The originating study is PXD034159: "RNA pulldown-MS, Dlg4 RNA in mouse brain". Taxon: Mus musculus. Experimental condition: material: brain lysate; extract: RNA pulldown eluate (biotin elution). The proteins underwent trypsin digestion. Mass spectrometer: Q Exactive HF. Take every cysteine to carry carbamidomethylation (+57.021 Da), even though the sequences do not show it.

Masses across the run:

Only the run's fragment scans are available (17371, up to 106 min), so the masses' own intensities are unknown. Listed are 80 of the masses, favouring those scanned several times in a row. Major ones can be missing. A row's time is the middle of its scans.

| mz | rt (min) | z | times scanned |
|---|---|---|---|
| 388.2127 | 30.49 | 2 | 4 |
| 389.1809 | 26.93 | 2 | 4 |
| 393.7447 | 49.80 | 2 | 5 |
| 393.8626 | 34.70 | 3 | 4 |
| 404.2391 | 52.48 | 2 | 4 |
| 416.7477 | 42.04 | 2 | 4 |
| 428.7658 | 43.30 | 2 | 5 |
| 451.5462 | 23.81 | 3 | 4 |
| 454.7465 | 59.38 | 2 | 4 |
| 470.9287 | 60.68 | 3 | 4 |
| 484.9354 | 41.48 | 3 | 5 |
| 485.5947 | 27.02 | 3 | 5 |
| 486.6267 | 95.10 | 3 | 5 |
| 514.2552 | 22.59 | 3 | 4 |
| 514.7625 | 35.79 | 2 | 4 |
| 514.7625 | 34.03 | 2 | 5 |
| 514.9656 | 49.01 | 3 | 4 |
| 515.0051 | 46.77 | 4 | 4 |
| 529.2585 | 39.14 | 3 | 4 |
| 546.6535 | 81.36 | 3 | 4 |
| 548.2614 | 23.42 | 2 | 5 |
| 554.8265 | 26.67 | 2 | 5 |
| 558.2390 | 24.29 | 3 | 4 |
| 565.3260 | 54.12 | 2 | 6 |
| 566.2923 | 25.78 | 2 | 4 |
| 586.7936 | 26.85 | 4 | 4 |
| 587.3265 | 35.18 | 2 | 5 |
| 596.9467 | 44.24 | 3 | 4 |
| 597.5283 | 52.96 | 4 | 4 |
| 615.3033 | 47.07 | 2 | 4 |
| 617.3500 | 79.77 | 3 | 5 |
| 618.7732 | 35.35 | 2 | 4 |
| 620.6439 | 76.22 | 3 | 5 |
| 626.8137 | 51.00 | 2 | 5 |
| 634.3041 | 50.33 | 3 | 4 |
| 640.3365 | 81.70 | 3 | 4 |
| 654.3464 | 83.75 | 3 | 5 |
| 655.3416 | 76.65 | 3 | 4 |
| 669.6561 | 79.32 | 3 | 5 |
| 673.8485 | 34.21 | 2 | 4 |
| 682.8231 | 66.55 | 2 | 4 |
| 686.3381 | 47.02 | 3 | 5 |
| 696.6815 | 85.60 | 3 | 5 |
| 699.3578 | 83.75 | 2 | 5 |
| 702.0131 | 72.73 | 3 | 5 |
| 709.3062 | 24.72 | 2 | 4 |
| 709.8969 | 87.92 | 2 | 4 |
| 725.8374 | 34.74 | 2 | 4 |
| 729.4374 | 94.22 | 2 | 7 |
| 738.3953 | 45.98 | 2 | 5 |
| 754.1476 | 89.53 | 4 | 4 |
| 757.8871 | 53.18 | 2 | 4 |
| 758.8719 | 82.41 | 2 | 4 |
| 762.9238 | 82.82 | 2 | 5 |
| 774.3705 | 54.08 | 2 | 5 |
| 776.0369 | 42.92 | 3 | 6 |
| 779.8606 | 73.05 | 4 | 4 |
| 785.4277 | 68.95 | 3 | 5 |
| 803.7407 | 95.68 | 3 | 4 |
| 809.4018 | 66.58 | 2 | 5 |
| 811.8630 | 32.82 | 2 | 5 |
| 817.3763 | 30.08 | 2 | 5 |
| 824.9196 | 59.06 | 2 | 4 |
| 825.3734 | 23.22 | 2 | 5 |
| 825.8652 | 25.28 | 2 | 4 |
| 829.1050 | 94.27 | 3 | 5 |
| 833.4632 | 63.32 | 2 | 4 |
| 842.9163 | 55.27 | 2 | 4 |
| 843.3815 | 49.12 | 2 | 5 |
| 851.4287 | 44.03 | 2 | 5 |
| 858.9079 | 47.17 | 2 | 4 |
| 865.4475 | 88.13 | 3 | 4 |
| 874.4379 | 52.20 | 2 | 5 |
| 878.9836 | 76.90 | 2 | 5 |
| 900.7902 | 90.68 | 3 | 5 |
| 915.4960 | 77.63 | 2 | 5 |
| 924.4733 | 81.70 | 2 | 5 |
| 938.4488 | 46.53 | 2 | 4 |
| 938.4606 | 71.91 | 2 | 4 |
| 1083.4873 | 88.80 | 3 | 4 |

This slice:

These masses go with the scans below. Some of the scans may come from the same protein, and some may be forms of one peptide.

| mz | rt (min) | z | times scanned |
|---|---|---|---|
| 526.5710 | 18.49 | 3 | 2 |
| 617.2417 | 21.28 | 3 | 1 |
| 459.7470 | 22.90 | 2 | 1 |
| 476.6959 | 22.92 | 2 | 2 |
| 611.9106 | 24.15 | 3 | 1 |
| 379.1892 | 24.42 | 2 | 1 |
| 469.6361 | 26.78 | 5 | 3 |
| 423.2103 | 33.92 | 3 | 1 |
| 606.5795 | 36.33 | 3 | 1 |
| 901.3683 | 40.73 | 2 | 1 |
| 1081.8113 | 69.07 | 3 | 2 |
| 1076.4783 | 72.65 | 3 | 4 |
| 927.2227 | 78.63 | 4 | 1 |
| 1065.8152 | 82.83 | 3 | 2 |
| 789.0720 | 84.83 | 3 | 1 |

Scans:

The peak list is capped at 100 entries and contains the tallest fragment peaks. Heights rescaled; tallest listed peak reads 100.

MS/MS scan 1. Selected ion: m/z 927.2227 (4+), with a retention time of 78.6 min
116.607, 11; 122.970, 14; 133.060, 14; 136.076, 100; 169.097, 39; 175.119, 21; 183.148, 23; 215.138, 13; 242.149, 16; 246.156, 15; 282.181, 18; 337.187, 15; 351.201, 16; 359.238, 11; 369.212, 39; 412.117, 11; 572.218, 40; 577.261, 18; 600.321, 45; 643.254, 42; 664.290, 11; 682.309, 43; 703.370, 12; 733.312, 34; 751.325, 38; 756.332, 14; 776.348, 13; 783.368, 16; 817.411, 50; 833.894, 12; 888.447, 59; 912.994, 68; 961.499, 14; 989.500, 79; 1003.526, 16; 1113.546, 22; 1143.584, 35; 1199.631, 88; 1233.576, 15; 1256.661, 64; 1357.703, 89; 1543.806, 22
Fragment ions:
175.119  y(1)+
246.156  y(2)+
359.238  y(3)+
703.370  y(6)+
817.411  y(7)+
888.447  y(8)+
989.500  y(9)+
1199.631  y(11)+
600.321  y(11)++
1256.661  y(12)+
1357.703  y(13)+
1543.806  y(15)+
912.994  y(18)++
682.309  b(7)+
1003.526  y(20)-H2O++
577.261  b(6)-H2O+
664.290  b(7)-H2O+
751.325  b(8)-H2O+
169.097  int(PA)
215.138  int(TL)
242.149  int(LQ)
282.181  int(PAL)
369.212  int(PALS)
136.076  Y immonium
Interpretation: TTAGTYSSPPPASYSTLQAPALSVTGPITANSEQIAR (90%)
From: TOM1-like protein 2 (Tom1l2, Q5SRX1)

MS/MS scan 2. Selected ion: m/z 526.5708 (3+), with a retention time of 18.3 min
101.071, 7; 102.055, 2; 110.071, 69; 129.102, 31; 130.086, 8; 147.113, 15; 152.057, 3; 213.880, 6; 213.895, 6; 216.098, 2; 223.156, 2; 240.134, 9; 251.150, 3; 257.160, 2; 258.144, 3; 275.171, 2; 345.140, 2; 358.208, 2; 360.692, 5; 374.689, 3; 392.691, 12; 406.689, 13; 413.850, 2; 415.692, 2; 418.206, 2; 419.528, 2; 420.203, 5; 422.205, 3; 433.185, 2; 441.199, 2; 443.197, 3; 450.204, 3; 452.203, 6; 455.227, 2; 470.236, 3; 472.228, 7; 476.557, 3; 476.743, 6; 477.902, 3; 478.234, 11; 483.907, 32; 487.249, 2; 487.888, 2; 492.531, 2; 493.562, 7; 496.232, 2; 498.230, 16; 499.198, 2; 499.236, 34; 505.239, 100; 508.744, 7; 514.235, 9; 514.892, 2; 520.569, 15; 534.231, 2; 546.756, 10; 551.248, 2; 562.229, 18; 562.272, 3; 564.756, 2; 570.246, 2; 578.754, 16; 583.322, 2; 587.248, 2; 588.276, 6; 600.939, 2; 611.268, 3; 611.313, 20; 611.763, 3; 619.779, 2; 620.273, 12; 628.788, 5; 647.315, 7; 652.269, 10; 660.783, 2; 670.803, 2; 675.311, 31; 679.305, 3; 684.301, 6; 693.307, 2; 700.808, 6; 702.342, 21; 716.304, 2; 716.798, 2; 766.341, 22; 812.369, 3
Fragment ions:
147.113  y(1)+
275.171  y(2)+
422.205  y(3)+
551.248  y(4)+
679.305  y(5)+
766.341  y(6)+
452.203  y(7)++
508.744  y(8)++
433.185  b(3)+
562.229  b(4)+
675.311  b(5)+
812.369  b(6)+
406.689  b(6)++
450.204  b(7)++
514.235  b(8)++
578.754  b(9)++
652.269  b(10)++
716.304  b(11)++
129.102  y(1)-H2O+
130.086  y(1)-NH3+
257.160  y(2)-H2O+
258.144  y(2)-NH3+
358.208  y(3)-CH4SO+
487.249  y(4)-CH4SO+
702.342  y(6)-CH4SO+
420.203  y(7)-CH4SO++
443.197  y(7)-H2O++
476.743  y(8)-CH4SO++
564.756  y(9)-NH3++
628.788  y(10)-H2O++
498.230  b(4)-CH4SO+
611.313  b(5)-CH4SO+
441.199  b(7)-H2O++
570.246  b(9)-NH3++
534.231  a(4)+
647.315  a(5)+
505.239  parent-CH4SO+++
520.569  parent-H2O+++
216.098  int(SQ)
223.156  int(LH-CO)
251.150  int(LH)
345.140  int(SQE)
101.071  Q immonium
102.055  E immonium
110.071  H immonium
Interpretation: RM[Oxidation]EELHSQEM[Oxidation]QK (99%)
From: Splicing factor, proline- and glutamine-rich (Sfpq, Q8VIJ6)

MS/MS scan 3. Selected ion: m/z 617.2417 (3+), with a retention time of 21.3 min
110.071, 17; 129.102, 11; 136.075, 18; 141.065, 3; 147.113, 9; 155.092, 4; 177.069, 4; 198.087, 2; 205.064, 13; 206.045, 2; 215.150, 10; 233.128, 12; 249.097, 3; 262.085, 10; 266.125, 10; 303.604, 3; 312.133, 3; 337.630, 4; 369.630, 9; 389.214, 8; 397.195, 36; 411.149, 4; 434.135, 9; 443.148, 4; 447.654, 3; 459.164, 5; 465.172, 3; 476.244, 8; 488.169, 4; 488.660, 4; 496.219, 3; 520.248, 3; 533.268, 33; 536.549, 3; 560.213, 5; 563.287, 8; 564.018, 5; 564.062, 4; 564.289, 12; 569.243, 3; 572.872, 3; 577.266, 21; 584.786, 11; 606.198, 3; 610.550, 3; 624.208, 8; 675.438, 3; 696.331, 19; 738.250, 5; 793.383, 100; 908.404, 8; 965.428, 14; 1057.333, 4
Fragment ions:
147.113  y(1)+
389.214  y(4)+
476.244  y(5)+
533.268  y(6)+
696.331  y(7)+
793.383  y(8)+
397.195  y(8)++
908.404  y(9)+
965.428  y(10)+
624.208  b(7)+
738.250  b(8)+
1057.333  b(11)+
129.102  y(1)-H2O+
606.198  b(7)-H2O+
177.069  int(M[Oxidation]G-CO)
205.064  int(M[Oxidation]G)
262.085  int(NM[Oxidation])
434.135  int(NM[Oxidation]GD)
136.075  Y immonium
Interpretation: M[Dioxidation]GGGGTMNM[Oxidation]GDPYGSGGQK (60%) / MGGGGTM[Dioxidation]NM[Oxidation]GDPYGSGGQK (25%) / another sequence or form (15%)
From: Splicing factor, proline- and glutamine-rich (Sfpq, Q8VIJ6)

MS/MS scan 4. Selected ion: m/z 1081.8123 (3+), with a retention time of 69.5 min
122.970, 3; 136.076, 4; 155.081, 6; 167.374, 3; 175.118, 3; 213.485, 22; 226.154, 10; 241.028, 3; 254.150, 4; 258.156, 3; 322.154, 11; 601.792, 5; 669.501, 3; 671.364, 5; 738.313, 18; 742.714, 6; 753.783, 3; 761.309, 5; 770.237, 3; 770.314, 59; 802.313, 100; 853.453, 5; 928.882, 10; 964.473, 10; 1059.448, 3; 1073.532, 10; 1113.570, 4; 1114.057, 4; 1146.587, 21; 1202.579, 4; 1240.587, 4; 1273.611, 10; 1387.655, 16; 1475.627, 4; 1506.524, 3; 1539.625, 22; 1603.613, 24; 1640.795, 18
Fragment ions:
175.118  y(1)+
322.154  y(2)+
753.783  y(14)++
1603.613  y(15)+
802.313  y(15)++
928.882  y(18)++
853.453  b(10)+
1073.532  b(12)+
1202.579  b(13)+
1273.611  b(14)+
1387.655  b(15)+
1640.795  b(18)+
258.156  y(2)-CH4SO+
1539.625  y(15)-CH4SO+
770.314  y(15)-CH4SO++
155.081  int(PG)
254.150  int(PGV)
136.076  Y immonium
Interpretation: FPPLGGGGGIGYEANPGVPPATM[Dioxidation]SGSMMGSDM[Oxidation]R (15%) / FPPLGGGGGIGYEANPGVPPATMSGSMM[Dioxidation]GSDM[Oxidation]R (10%) / FPPLGGGGGIGYEANPGVPPATMSGSM[Dioxidation]MGSDM[Oxidation]R (10%) / another sequence or form (65%)
From: Splicing factor, proline- and glutamine-rich (Sfpq, Q8VIJ6), if the peptide is right

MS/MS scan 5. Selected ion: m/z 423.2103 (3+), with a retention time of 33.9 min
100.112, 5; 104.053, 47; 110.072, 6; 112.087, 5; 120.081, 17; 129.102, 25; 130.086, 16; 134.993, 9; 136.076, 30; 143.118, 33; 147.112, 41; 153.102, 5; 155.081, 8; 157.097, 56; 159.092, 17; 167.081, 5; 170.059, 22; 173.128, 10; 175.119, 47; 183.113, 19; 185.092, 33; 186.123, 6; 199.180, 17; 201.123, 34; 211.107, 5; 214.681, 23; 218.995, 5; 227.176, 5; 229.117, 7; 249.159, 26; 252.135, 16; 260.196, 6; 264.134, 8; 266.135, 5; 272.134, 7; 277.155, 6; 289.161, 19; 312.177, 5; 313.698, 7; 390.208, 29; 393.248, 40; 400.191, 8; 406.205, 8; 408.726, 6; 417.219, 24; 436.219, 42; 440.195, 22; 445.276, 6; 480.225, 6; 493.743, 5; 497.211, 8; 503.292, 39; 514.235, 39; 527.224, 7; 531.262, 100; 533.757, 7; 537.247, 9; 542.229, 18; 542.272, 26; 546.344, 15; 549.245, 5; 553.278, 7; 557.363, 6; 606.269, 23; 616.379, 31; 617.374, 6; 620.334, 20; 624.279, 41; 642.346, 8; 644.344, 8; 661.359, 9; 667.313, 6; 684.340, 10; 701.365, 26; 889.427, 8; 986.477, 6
Fragment ions:
175.119  y(1)+
289.161  y(2)+
417.219  y(3)+
531.262  y(4)+
266.135  y(4)++
644.344  y(5)+
701.365  y(6)+
889.427  y(8)+
986.477  y(9)+
493.743  y(9)++
542.272  y(10)++
185.092  b(2)+
436.219  b(5)+
624.279  b(7)+
272.134  y(2)-NH3+
400.191  y(3)-NH3+
514.235  y(4)-NH3+
684.340  y(6)-NH3+
533.757  y(10)-NH3++
167.081  b(2)-H2O+
264.134  b(3)-H2O+
549.245  b(6)-H2O+
606.269  b(7)-H2O+
157.097  a(2)+
155.081  int(PG)
252.135  int(PPG)
440.195  int(PPGMG)
480.225  int(PPPGM)
537.247  int(PPPGMG)
553.278  int(PPGMGL)
104.053  M immonium
112.087  R-NH3 immonium
Interpretation: SPPPGMGLNQNR (99%)
From: Splicing factor, proline- and glutamine-rich (Sfpq, Q8VIJ6)

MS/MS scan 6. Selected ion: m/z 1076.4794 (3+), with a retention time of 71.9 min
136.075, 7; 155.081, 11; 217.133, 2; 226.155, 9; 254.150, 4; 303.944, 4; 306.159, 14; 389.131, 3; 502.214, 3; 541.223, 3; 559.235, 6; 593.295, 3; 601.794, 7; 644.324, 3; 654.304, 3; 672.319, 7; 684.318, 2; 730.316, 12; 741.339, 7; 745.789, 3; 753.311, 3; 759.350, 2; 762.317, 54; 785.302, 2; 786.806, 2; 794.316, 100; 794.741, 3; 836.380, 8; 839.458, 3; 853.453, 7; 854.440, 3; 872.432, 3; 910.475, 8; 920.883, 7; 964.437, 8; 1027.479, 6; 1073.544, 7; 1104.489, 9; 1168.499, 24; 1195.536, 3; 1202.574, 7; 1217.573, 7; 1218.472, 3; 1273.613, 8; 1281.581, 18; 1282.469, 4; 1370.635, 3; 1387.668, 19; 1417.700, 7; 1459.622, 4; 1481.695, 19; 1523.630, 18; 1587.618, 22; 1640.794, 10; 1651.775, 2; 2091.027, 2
Fragment ions:
306.159  y(2)+
745.789  y(14)++
1587.618  y(15)+
794.316  y(15)++
920.883  y(18)++
853.453  b(10)+
910.475  b(11)+
1073.544  b(12)+
1202.574  b(13)+
1273.613  b(14)+
1387.668  b(15)+
1640.794  b(18)+
1523.630  y(15)-CH4SO+
762.317  y(15)-CH4SO++
785.302  y(15)-H2O++
1370.635  b(15)-NH3+
217.133  a(2)+
155.081  int(PG)
254.150  int(PGV)
136.075  Y immonium
Interpretation: FPPLGGGGGIGYEANPGVPPATM[Oxidation]SGSM[Oxidation]MGSDMR (35%) / FPPLGGGGGIGYEANPGVPPATM[Oxidation]SGSMM[Oxidation]GSDMR (35%) / FPPLGGGGGIGYEANPGVPPATMSGSM[Oxidation]M[Oxidation]GSDMR (15%)
From: Splicing factor, proline- and glutamine-rich (Sfpq, Q8VIJ6)
Probably mixed in: DSEGLGISIIGM[Oxidation]GAGADM[Oxidation]GLEK, charge 2, m/z 1077.01; its peaks: b(4)+ 389.131, b(5)+ 502.214, b(6)+ 559.235, y(5)+ 593.295, b(7)+ 672.319, b(8)+ 759.350, y(8)+ 836.380, b(9)+ 872.432, y(10)+ 964.437, y(12)+ 1168.499, y(13)+ 1281.581, y(15)+ 1481.695

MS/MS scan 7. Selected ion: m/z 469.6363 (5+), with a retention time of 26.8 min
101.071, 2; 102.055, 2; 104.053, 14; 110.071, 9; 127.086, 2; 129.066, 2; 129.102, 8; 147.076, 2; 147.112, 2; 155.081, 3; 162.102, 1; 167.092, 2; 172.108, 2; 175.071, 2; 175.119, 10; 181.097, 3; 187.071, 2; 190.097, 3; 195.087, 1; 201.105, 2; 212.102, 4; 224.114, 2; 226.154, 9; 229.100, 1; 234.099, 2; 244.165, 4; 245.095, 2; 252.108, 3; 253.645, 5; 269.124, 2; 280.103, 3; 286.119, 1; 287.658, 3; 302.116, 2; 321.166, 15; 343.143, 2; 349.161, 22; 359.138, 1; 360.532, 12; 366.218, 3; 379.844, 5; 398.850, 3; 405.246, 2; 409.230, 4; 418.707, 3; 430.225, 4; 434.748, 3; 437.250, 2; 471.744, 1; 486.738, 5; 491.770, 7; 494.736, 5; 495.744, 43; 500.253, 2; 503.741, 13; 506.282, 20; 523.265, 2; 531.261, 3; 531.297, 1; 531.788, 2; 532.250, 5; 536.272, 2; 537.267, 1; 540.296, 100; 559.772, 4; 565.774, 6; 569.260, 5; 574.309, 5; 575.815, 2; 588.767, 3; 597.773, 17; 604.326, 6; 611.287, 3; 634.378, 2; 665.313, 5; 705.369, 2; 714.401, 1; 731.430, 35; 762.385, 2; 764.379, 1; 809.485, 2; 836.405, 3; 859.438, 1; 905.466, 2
Fragment ions:
175.119  y(1)+
409.230  y(3)+
506.282  y(4)+
253.645  y(4)++
634.378  y(5)+
731.430  y(6)+
366.218  y(6)++
434.748  y(7)++
491.770  y(9)++
540.296  y(10)++
360.532  y(10)+++
575.815  y(11)++
604.326  y(12)++
229.100  b(2)+
286.119  b(3)+
343.143  b(4)+
836.405  b(10)+
418.707  b(10)++
495.744  b(12)++
569.260  b(13)++
597.773  b(14)++
714.401  y(6)-NH3+
531.788  y(10)-NH3++
486.738  b(12)-H2O++
588.767  b(14)-H2O++
201.105  a(2)+
101.071  int(GA-CO)
127.086  int(PG-CO)
129.066  int(GA)
155.081  int(PG)
167.092  int(GH-CO)
195.087  int(GH)
212.102  int(PGG)
226.154  int(PK)
252.108  int(GGH)
269.124  int(PGGG)
302.116  int(PGM[Oxidation])
349.161  int(PGGH)
359.138  int(GPGM[Oxidation])
437.250  int(PGGPK)
574.309  int(PGGHPK)
104.053  M immonium
110.071  H immonium
Interpretation: MPGGPKPGGGPGM[Oxidation]GAPGGHPKPPHR (85%) / M[Oxidation]PGGPKPGGGPGMGAPGGHPKPPHR (10%)
From: Splicing factor, proline- and glutamine-rich (Sfpq, Q8VIJ6)

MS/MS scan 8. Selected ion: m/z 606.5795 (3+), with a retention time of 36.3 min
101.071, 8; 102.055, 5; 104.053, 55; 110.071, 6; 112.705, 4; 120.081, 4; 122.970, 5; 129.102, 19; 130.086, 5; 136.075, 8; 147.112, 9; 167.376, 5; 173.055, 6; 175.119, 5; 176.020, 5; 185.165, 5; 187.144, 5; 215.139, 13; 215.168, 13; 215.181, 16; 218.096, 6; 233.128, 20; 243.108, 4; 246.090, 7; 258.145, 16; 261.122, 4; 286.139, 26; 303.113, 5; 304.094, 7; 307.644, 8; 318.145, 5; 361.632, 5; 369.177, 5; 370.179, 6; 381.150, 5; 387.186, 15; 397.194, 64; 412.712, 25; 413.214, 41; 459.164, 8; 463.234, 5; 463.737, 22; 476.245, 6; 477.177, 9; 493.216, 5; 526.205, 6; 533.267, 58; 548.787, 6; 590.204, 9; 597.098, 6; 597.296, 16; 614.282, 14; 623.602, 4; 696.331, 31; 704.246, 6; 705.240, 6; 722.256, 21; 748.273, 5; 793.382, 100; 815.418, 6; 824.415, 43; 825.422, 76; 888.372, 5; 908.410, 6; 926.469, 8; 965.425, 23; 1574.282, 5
Fragment ions:
147.112  y(1)+
476.245  y(5)+
533.267  y(6)+
696.331  y(7)+
793.382  y(8)+
397.194  y(8)++
908.410  y(9)+
965.425  y(10)+
477.177  b(6)+
722.256  b(8)+
129.102  y(1)-H2O+
130.086  y(1)-NH3+
258.145  y(2)-NH3+
459.164  b(6)-H2O+
590.204  b(7)-H2O+
704.246  b(8)-H2O+
705.240  b(8)-NH3+
173.055  int(GD)
218.096  int(MN-CO)
233.128  int(PY-CO)
243.108  int(GGQ)
246.090  int(MN)
261.122  int(PY)
303.113  int(NMG)
304.094  int(MGD)
318.145  int(PYG)
101.071  Q immonium
104.053  M immonium
136.075  Y immonium
Interpretation: M[Oxidation]GGGGTMNMGDPYGSGGQK (85%) / MGGGGTM[Oxidation]NMGDPYGSGGQK (15%)
From: Splicing factor, proline- and glutamine-rich (Sfpq, Q8VIJ6)

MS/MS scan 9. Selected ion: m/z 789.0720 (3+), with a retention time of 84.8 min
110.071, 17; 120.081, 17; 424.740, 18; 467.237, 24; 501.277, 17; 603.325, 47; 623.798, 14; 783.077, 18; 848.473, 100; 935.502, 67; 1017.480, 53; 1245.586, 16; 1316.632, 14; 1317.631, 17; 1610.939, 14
Fragment ions:
501.277  y(4)+
848.473  y(7)+
424.740  y(7)++
935.502  y(8)+
603.325  b(5)+
1017.480  b(9)+
1245.586  b(11)+
1316.632  b(12)+
110.071  H immonium
120.081  F immonium
1317.631  b(12)+ isotope
Interpretation: RGIEFPMADLDALSPIHTPQR at M+1 (90%)
From: TOM1-like protein 2 (Tom1l2, Q5SRX1)

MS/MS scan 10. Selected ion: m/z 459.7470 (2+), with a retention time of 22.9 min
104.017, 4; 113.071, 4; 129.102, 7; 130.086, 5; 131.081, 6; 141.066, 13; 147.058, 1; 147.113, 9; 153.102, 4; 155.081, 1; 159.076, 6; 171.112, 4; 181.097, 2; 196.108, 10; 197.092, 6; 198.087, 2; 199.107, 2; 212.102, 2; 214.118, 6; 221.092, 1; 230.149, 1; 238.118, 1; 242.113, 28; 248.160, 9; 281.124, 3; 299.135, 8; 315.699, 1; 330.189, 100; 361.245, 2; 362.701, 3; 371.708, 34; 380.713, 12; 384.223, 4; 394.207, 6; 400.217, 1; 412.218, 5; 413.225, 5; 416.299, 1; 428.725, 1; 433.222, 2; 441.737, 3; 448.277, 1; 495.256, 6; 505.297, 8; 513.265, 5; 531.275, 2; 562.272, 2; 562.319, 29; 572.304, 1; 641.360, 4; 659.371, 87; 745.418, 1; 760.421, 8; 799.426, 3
Fragment ions:
147.113  y(1)+
248.160  y(2)+
361.245  y(3)+
448.277  y(4)+
562.319  y(5)+
129.102  y(1)-H2O+
130.086  y(1)-NH3+
230.149  y(2)-H2O+
Interpretation: AGDLNSITK (90%)
From: A-kinase anchor protein 6 (Akap6, Q2VEB4)

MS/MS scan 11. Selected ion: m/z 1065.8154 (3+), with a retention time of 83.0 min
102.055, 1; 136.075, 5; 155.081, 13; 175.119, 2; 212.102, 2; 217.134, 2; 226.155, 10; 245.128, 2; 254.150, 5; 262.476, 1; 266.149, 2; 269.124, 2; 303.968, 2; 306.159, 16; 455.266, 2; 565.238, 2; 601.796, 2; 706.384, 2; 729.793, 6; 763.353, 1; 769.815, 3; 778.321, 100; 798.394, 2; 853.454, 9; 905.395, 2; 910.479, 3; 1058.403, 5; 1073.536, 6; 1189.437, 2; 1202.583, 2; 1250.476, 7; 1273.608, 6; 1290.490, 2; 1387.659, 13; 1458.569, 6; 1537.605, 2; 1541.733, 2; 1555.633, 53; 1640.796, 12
Fragment ions:
175.119  y(1)+
306.159  y(2)+
565.238  y(5)+
1058.403  y(10)+
1189.437  y(11)+
1290.490  y(12)+
1458.569  y(14)+
729.793  y(14)++
1555.633  y(15)+
778.321  y(15)++
245.128  b(2)+
455.266  b(4)+
853.454  b(10)+
910.479  b(11)+
1073.536  b(12)+
1202.583  b(13)+
1273.608  b(14)+
1387.659  b(15)+
1541.733  b(17)+
1640.796  b(18)+
217.134  a(2)+
155.081  int(PG)
212.102  int(NP)
254.150  int(PGV)
266.149  int(PPA)
269.124  int(NPG)
102.055  E immonium
136.075  Y immonium
Interpretation: FPPLGGGGGIGYEANPGVPPATMSGSMMGSDMR (95%)
From: Splicing factor, proline- and glutamine-rich (Sfpq, Q8VIJ6)

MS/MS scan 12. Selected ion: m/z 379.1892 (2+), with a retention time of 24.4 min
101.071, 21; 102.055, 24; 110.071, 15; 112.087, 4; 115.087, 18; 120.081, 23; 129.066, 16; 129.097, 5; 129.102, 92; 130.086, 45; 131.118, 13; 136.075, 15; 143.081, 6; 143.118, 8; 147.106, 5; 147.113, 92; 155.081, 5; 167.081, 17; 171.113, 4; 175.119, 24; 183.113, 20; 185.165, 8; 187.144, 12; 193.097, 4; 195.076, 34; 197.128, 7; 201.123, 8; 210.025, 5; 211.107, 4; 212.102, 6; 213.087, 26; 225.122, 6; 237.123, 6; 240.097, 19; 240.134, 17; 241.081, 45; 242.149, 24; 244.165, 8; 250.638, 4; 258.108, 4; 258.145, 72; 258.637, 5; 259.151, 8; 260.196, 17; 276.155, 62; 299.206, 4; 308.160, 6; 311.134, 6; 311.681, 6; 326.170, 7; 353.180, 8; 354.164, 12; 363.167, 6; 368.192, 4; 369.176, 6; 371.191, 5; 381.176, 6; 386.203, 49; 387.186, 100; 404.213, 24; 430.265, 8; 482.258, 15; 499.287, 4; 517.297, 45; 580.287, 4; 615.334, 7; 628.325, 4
Fragment ions:
147.113  y(1)+
244.165  y(2)+
430.265  y(4)+
213.087  b(2)+
129.102  y(1)-H2O+
130.086  y(1)-NH3+
195.076  b(2)-H2O+
Interpretation: DPDVSPK (40%) / another sequence or form (60%)
From: Isoform 2 of 5'-3' DNA helicase ZGRF1 (Zgrf1, Q0VGT4-2), if the peptide is right

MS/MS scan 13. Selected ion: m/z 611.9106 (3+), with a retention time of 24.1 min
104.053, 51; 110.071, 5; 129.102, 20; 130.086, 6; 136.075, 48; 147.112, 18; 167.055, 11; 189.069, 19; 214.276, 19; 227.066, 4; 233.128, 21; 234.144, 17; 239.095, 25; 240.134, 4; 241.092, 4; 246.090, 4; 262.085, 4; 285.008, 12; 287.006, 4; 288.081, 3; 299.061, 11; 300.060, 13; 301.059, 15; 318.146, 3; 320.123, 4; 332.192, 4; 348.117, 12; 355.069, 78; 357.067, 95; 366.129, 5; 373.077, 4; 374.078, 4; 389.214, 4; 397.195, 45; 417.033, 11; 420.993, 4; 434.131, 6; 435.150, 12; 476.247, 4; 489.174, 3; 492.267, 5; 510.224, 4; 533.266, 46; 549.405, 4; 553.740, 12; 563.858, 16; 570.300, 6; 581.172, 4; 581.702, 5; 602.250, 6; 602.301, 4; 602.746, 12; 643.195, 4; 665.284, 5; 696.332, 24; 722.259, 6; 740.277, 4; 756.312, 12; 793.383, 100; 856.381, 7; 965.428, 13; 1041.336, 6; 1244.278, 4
Relative to scan 8, this peptide measures about 15.99 Da heavier. Recurring here: scan 8's b(8)+, y(1)+, y(5)+, y(6)+, y(7)+, y(8)+, y(8)++ and y(10)+.
Fragment ions:
147.112  y(1)+
332.192  y(3)+
389.214  y(4)+
476.247  y(5)+
533.266  y(6)+
696.332  y(7)+
793.383  y(8)+
397.195  y(8)++
965.428  y(10)+
189.069  b(2)+
246.090  b(3)+
722.259  b(8)+
1041.336  b(11)+
129.102  y(1)-H2O+
130.086  y(1)-NH3+
262.085  int(M[Oxidation]N)
318.146  int(PYG)
434.131  int(NM[Oxidation]GD)
104.053  M immonium
136.075  Y immonium
Interpretation: MGGGGTM[Oxidation]NM[Oxidation]GDPYGSGGQK (95%)
From: Splicing factor, proline- and glutamine-rich (Sfpq, Q8VIJ6)

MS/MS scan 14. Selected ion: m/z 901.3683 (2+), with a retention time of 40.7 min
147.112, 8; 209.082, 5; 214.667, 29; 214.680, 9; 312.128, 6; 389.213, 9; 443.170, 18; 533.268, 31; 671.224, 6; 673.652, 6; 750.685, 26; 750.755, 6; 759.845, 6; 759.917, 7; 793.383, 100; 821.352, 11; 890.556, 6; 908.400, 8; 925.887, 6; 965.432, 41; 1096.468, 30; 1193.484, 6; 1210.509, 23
Relative to scan 8, this peptide measures about 15.99 Da lighter. Recurring here: scan 8's y(1)+, y(6)+, y(8)+, y(9)+ and y(10)+.
Fragment ions:
147.112  y(1)+
389.213  y(4)+
533.268  y(6)+
793.383  y(8)+
908.400  y(9)+
965.432  y(10)+
1096.468  y(11)+
1210.509  y(12)+
1193.484  y(12)-NH3+
443.170  b(6)-H2O+
Interpretation: MGGGGTMNMGDPYGSGGQK (90%)
From: Splicing factor, proline- and glutamine-rich (Sfpq, Q8VIJ6)

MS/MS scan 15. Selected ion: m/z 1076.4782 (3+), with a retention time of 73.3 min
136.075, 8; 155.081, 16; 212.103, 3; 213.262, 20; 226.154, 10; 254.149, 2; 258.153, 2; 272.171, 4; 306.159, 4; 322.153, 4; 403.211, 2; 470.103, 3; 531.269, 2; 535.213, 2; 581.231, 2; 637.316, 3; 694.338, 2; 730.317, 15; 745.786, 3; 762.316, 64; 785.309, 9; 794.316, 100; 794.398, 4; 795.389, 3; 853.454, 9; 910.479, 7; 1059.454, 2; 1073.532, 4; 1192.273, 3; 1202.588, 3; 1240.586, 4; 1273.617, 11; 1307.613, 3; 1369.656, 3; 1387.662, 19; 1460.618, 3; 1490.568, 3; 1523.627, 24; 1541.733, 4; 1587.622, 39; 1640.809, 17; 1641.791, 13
Fragment ions:
322.153  y(2)+
581.231  y(5)+
1490.568  y(14)+
745.786  y(14)++
1587.622  y(15)+
794.316  y(15)++
853.454  b(10)+
910.479  b(11)+
1073.532  b(12)+
1202.588  b(13)+
1273.617  b(14)+
1387.662  b(15)+
1541.733  b(17)+
1640.809  b(18)+
258.153  y(2)-CH4SO+
1523.627  y(15)-CH4SO+
762.316  y(15)-CH4SO++
785.309  y(15)-H2O++
1369.656  b(15)-H2O+
155.081  int(PG)
212.103  int(NP)
254.149  int(PGV)
136.075  Y immonium
Interpretation: FPPLGGGGGIGYEANPGVPPATM[Oxidation]SGSMMGSDM[Oxidation]R (35%) / FPPLGGGGGIGYEANPGVPPATMSGSMM[Oxidation]GSDM[Oxidation]R (20%) / FPPLGGGGGIGYEANPGVPPATMSGSM[Oxidation]MGSDM[Oxidation]R (15%) / FPPLGGGGGIGYEANPGVPPATM[Oxidation]SGSMM[Oxidation]GSDMR (5%) / another sequence or form (25%)
From: Splicing factor, proline- and glutamine-rich (Sfpq, Q8VIJ6), if the peptide is right

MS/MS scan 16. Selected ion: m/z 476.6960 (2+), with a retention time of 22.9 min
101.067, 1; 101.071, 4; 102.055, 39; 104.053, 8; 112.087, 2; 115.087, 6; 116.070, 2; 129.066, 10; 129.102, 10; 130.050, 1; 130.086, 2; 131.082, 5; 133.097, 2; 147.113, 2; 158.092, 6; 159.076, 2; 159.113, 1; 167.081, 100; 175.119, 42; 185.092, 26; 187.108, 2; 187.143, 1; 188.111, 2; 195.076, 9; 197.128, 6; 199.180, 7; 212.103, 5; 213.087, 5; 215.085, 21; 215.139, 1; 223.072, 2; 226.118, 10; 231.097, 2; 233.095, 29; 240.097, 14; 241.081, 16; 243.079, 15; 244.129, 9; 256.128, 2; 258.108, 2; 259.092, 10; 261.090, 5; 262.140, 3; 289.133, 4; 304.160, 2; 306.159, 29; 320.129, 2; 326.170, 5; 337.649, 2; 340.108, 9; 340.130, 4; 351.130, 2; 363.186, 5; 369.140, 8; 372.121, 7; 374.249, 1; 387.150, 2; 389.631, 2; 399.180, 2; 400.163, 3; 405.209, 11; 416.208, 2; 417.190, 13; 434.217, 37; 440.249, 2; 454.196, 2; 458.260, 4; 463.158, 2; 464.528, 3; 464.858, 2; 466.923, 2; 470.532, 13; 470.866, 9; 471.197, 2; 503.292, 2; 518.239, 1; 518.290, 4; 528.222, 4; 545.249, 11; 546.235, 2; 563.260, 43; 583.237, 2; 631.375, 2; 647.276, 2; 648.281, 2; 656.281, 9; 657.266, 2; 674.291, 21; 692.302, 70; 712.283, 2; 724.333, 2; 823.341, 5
Fragment ions:
175.119  y(1)+
306.159  y(2)+
434.217  y(3)+
563.260  y(4)+
692.302  y(5)+
823.341  y(6)+
261.090  b(2)+
158.092  y(1)-NH3+
289.133  y(2)-NH3+
416.208  y(3)-H2O+
417.190  y(3)-NH3+
545.249  y(4)-H2O+
546.235  y(4)-NH3+
674.291  y(5)-H2O+
337.649  y(5)-H2O++
243.079  b(2)-H2O+
372.121  b(3)-H2O+
102.055  a(1)+
233.095  a(2)+
231.097  int(EE-CO)
240.097  int(EQ-H2O)
241.081  int(EE-H2O)
258.108  int(EQ)
259.092  int(EE)
369.140  int(EEQ-H2O)
387.150  int(EEQ)
101.071  Q immonium
104.053  M immonium
112.087  R-NH3 immonium
Interpretation: EMEEQMR (99%)
From: Splicing factor, proline- and glutamine-rich (Sfpq, Q8VIJ6)

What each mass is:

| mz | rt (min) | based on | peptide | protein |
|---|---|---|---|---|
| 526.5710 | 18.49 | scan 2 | RM[Oxidation]EELHSQEM[Oxidation]QK | Sfpq |
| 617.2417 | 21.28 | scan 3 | M[Dioxidation]GGGGTMNM[Oxidation]GDPYGSGGQK (site uncertain) | Sfpq |
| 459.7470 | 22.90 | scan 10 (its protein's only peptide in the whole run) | AGDLNSITK | Akap6 (rests on one peptide) |
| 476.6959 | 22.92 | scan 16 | EMEEQMR | Sfpq |
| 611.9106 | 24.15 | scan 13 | MGGGGTM[Oxidation]NM[Oxidation]GDPYGSGGQK | Sfpq |
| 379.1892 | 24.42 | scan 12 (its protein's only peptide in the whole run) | DPDVSPK (only a guess) | Zgrf1, if the peptide is right (rests on one peptide) |
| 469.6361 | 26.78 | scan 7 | MPGGPKPGGGPGM[Oxidation]GAPGGHPKPPHR (site uncertain) | Sfpq |
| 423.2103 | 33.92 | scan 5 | SPPPGMGLNQNR | Sfpq |
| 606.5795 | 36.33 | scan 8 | M[Oxidation]GGGGTMNMGDPYGSGGQK (site uncertain) | Sfpq |
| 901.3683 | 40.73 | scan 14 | MGGGGTMNMGDPYGSGGQK | Sfpq |
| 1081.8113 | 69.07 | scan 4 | FPPLGGGGGIGYEANPGVPPATM[Dioxidation]SGSMMGSDM[Oxidation]R (only a guess) | Sfpq, if the peptide is right |
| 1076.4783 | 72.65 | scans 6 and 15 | FPPLGGGGGIGYEANPGVPPATM[Oxidation]SGSM[Oxidation]MGSDMR (site uncertain) | Sfpq |
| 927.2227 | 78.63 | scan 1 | TTAGTYSSPPPASYSTLQAPALSVTGPITANSEQIAR | Tom1l2 |
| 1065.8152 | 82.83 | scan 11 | FPPLGGGGGIGYEANPGVPPATMSGSMMGSDMR | Sfpq |
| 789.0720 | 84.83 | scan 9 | RGIEFPMADLDALSPIHTPQR at M+1 | Tom1l2 |

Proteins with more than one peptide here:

- Scans 1 and 9: 2 peptides of TOM1-like protein 2 (Tom1l2, Q5SRX1). These scans cover residues 147-167 and 187-223 of its 507 residues.
- Scans 2, 3, 5, 6, 7, 8, 11, 13, 14 and 16: 6 peptides of Splicing factor, proline- and glutamine-rich (Sfpq, Q8VIJ6). These scans cover residues 33-44, 204-228, 540-551, 576-582 and 604-655 of its 699 residues. Scans 4 and 15 may belong here too.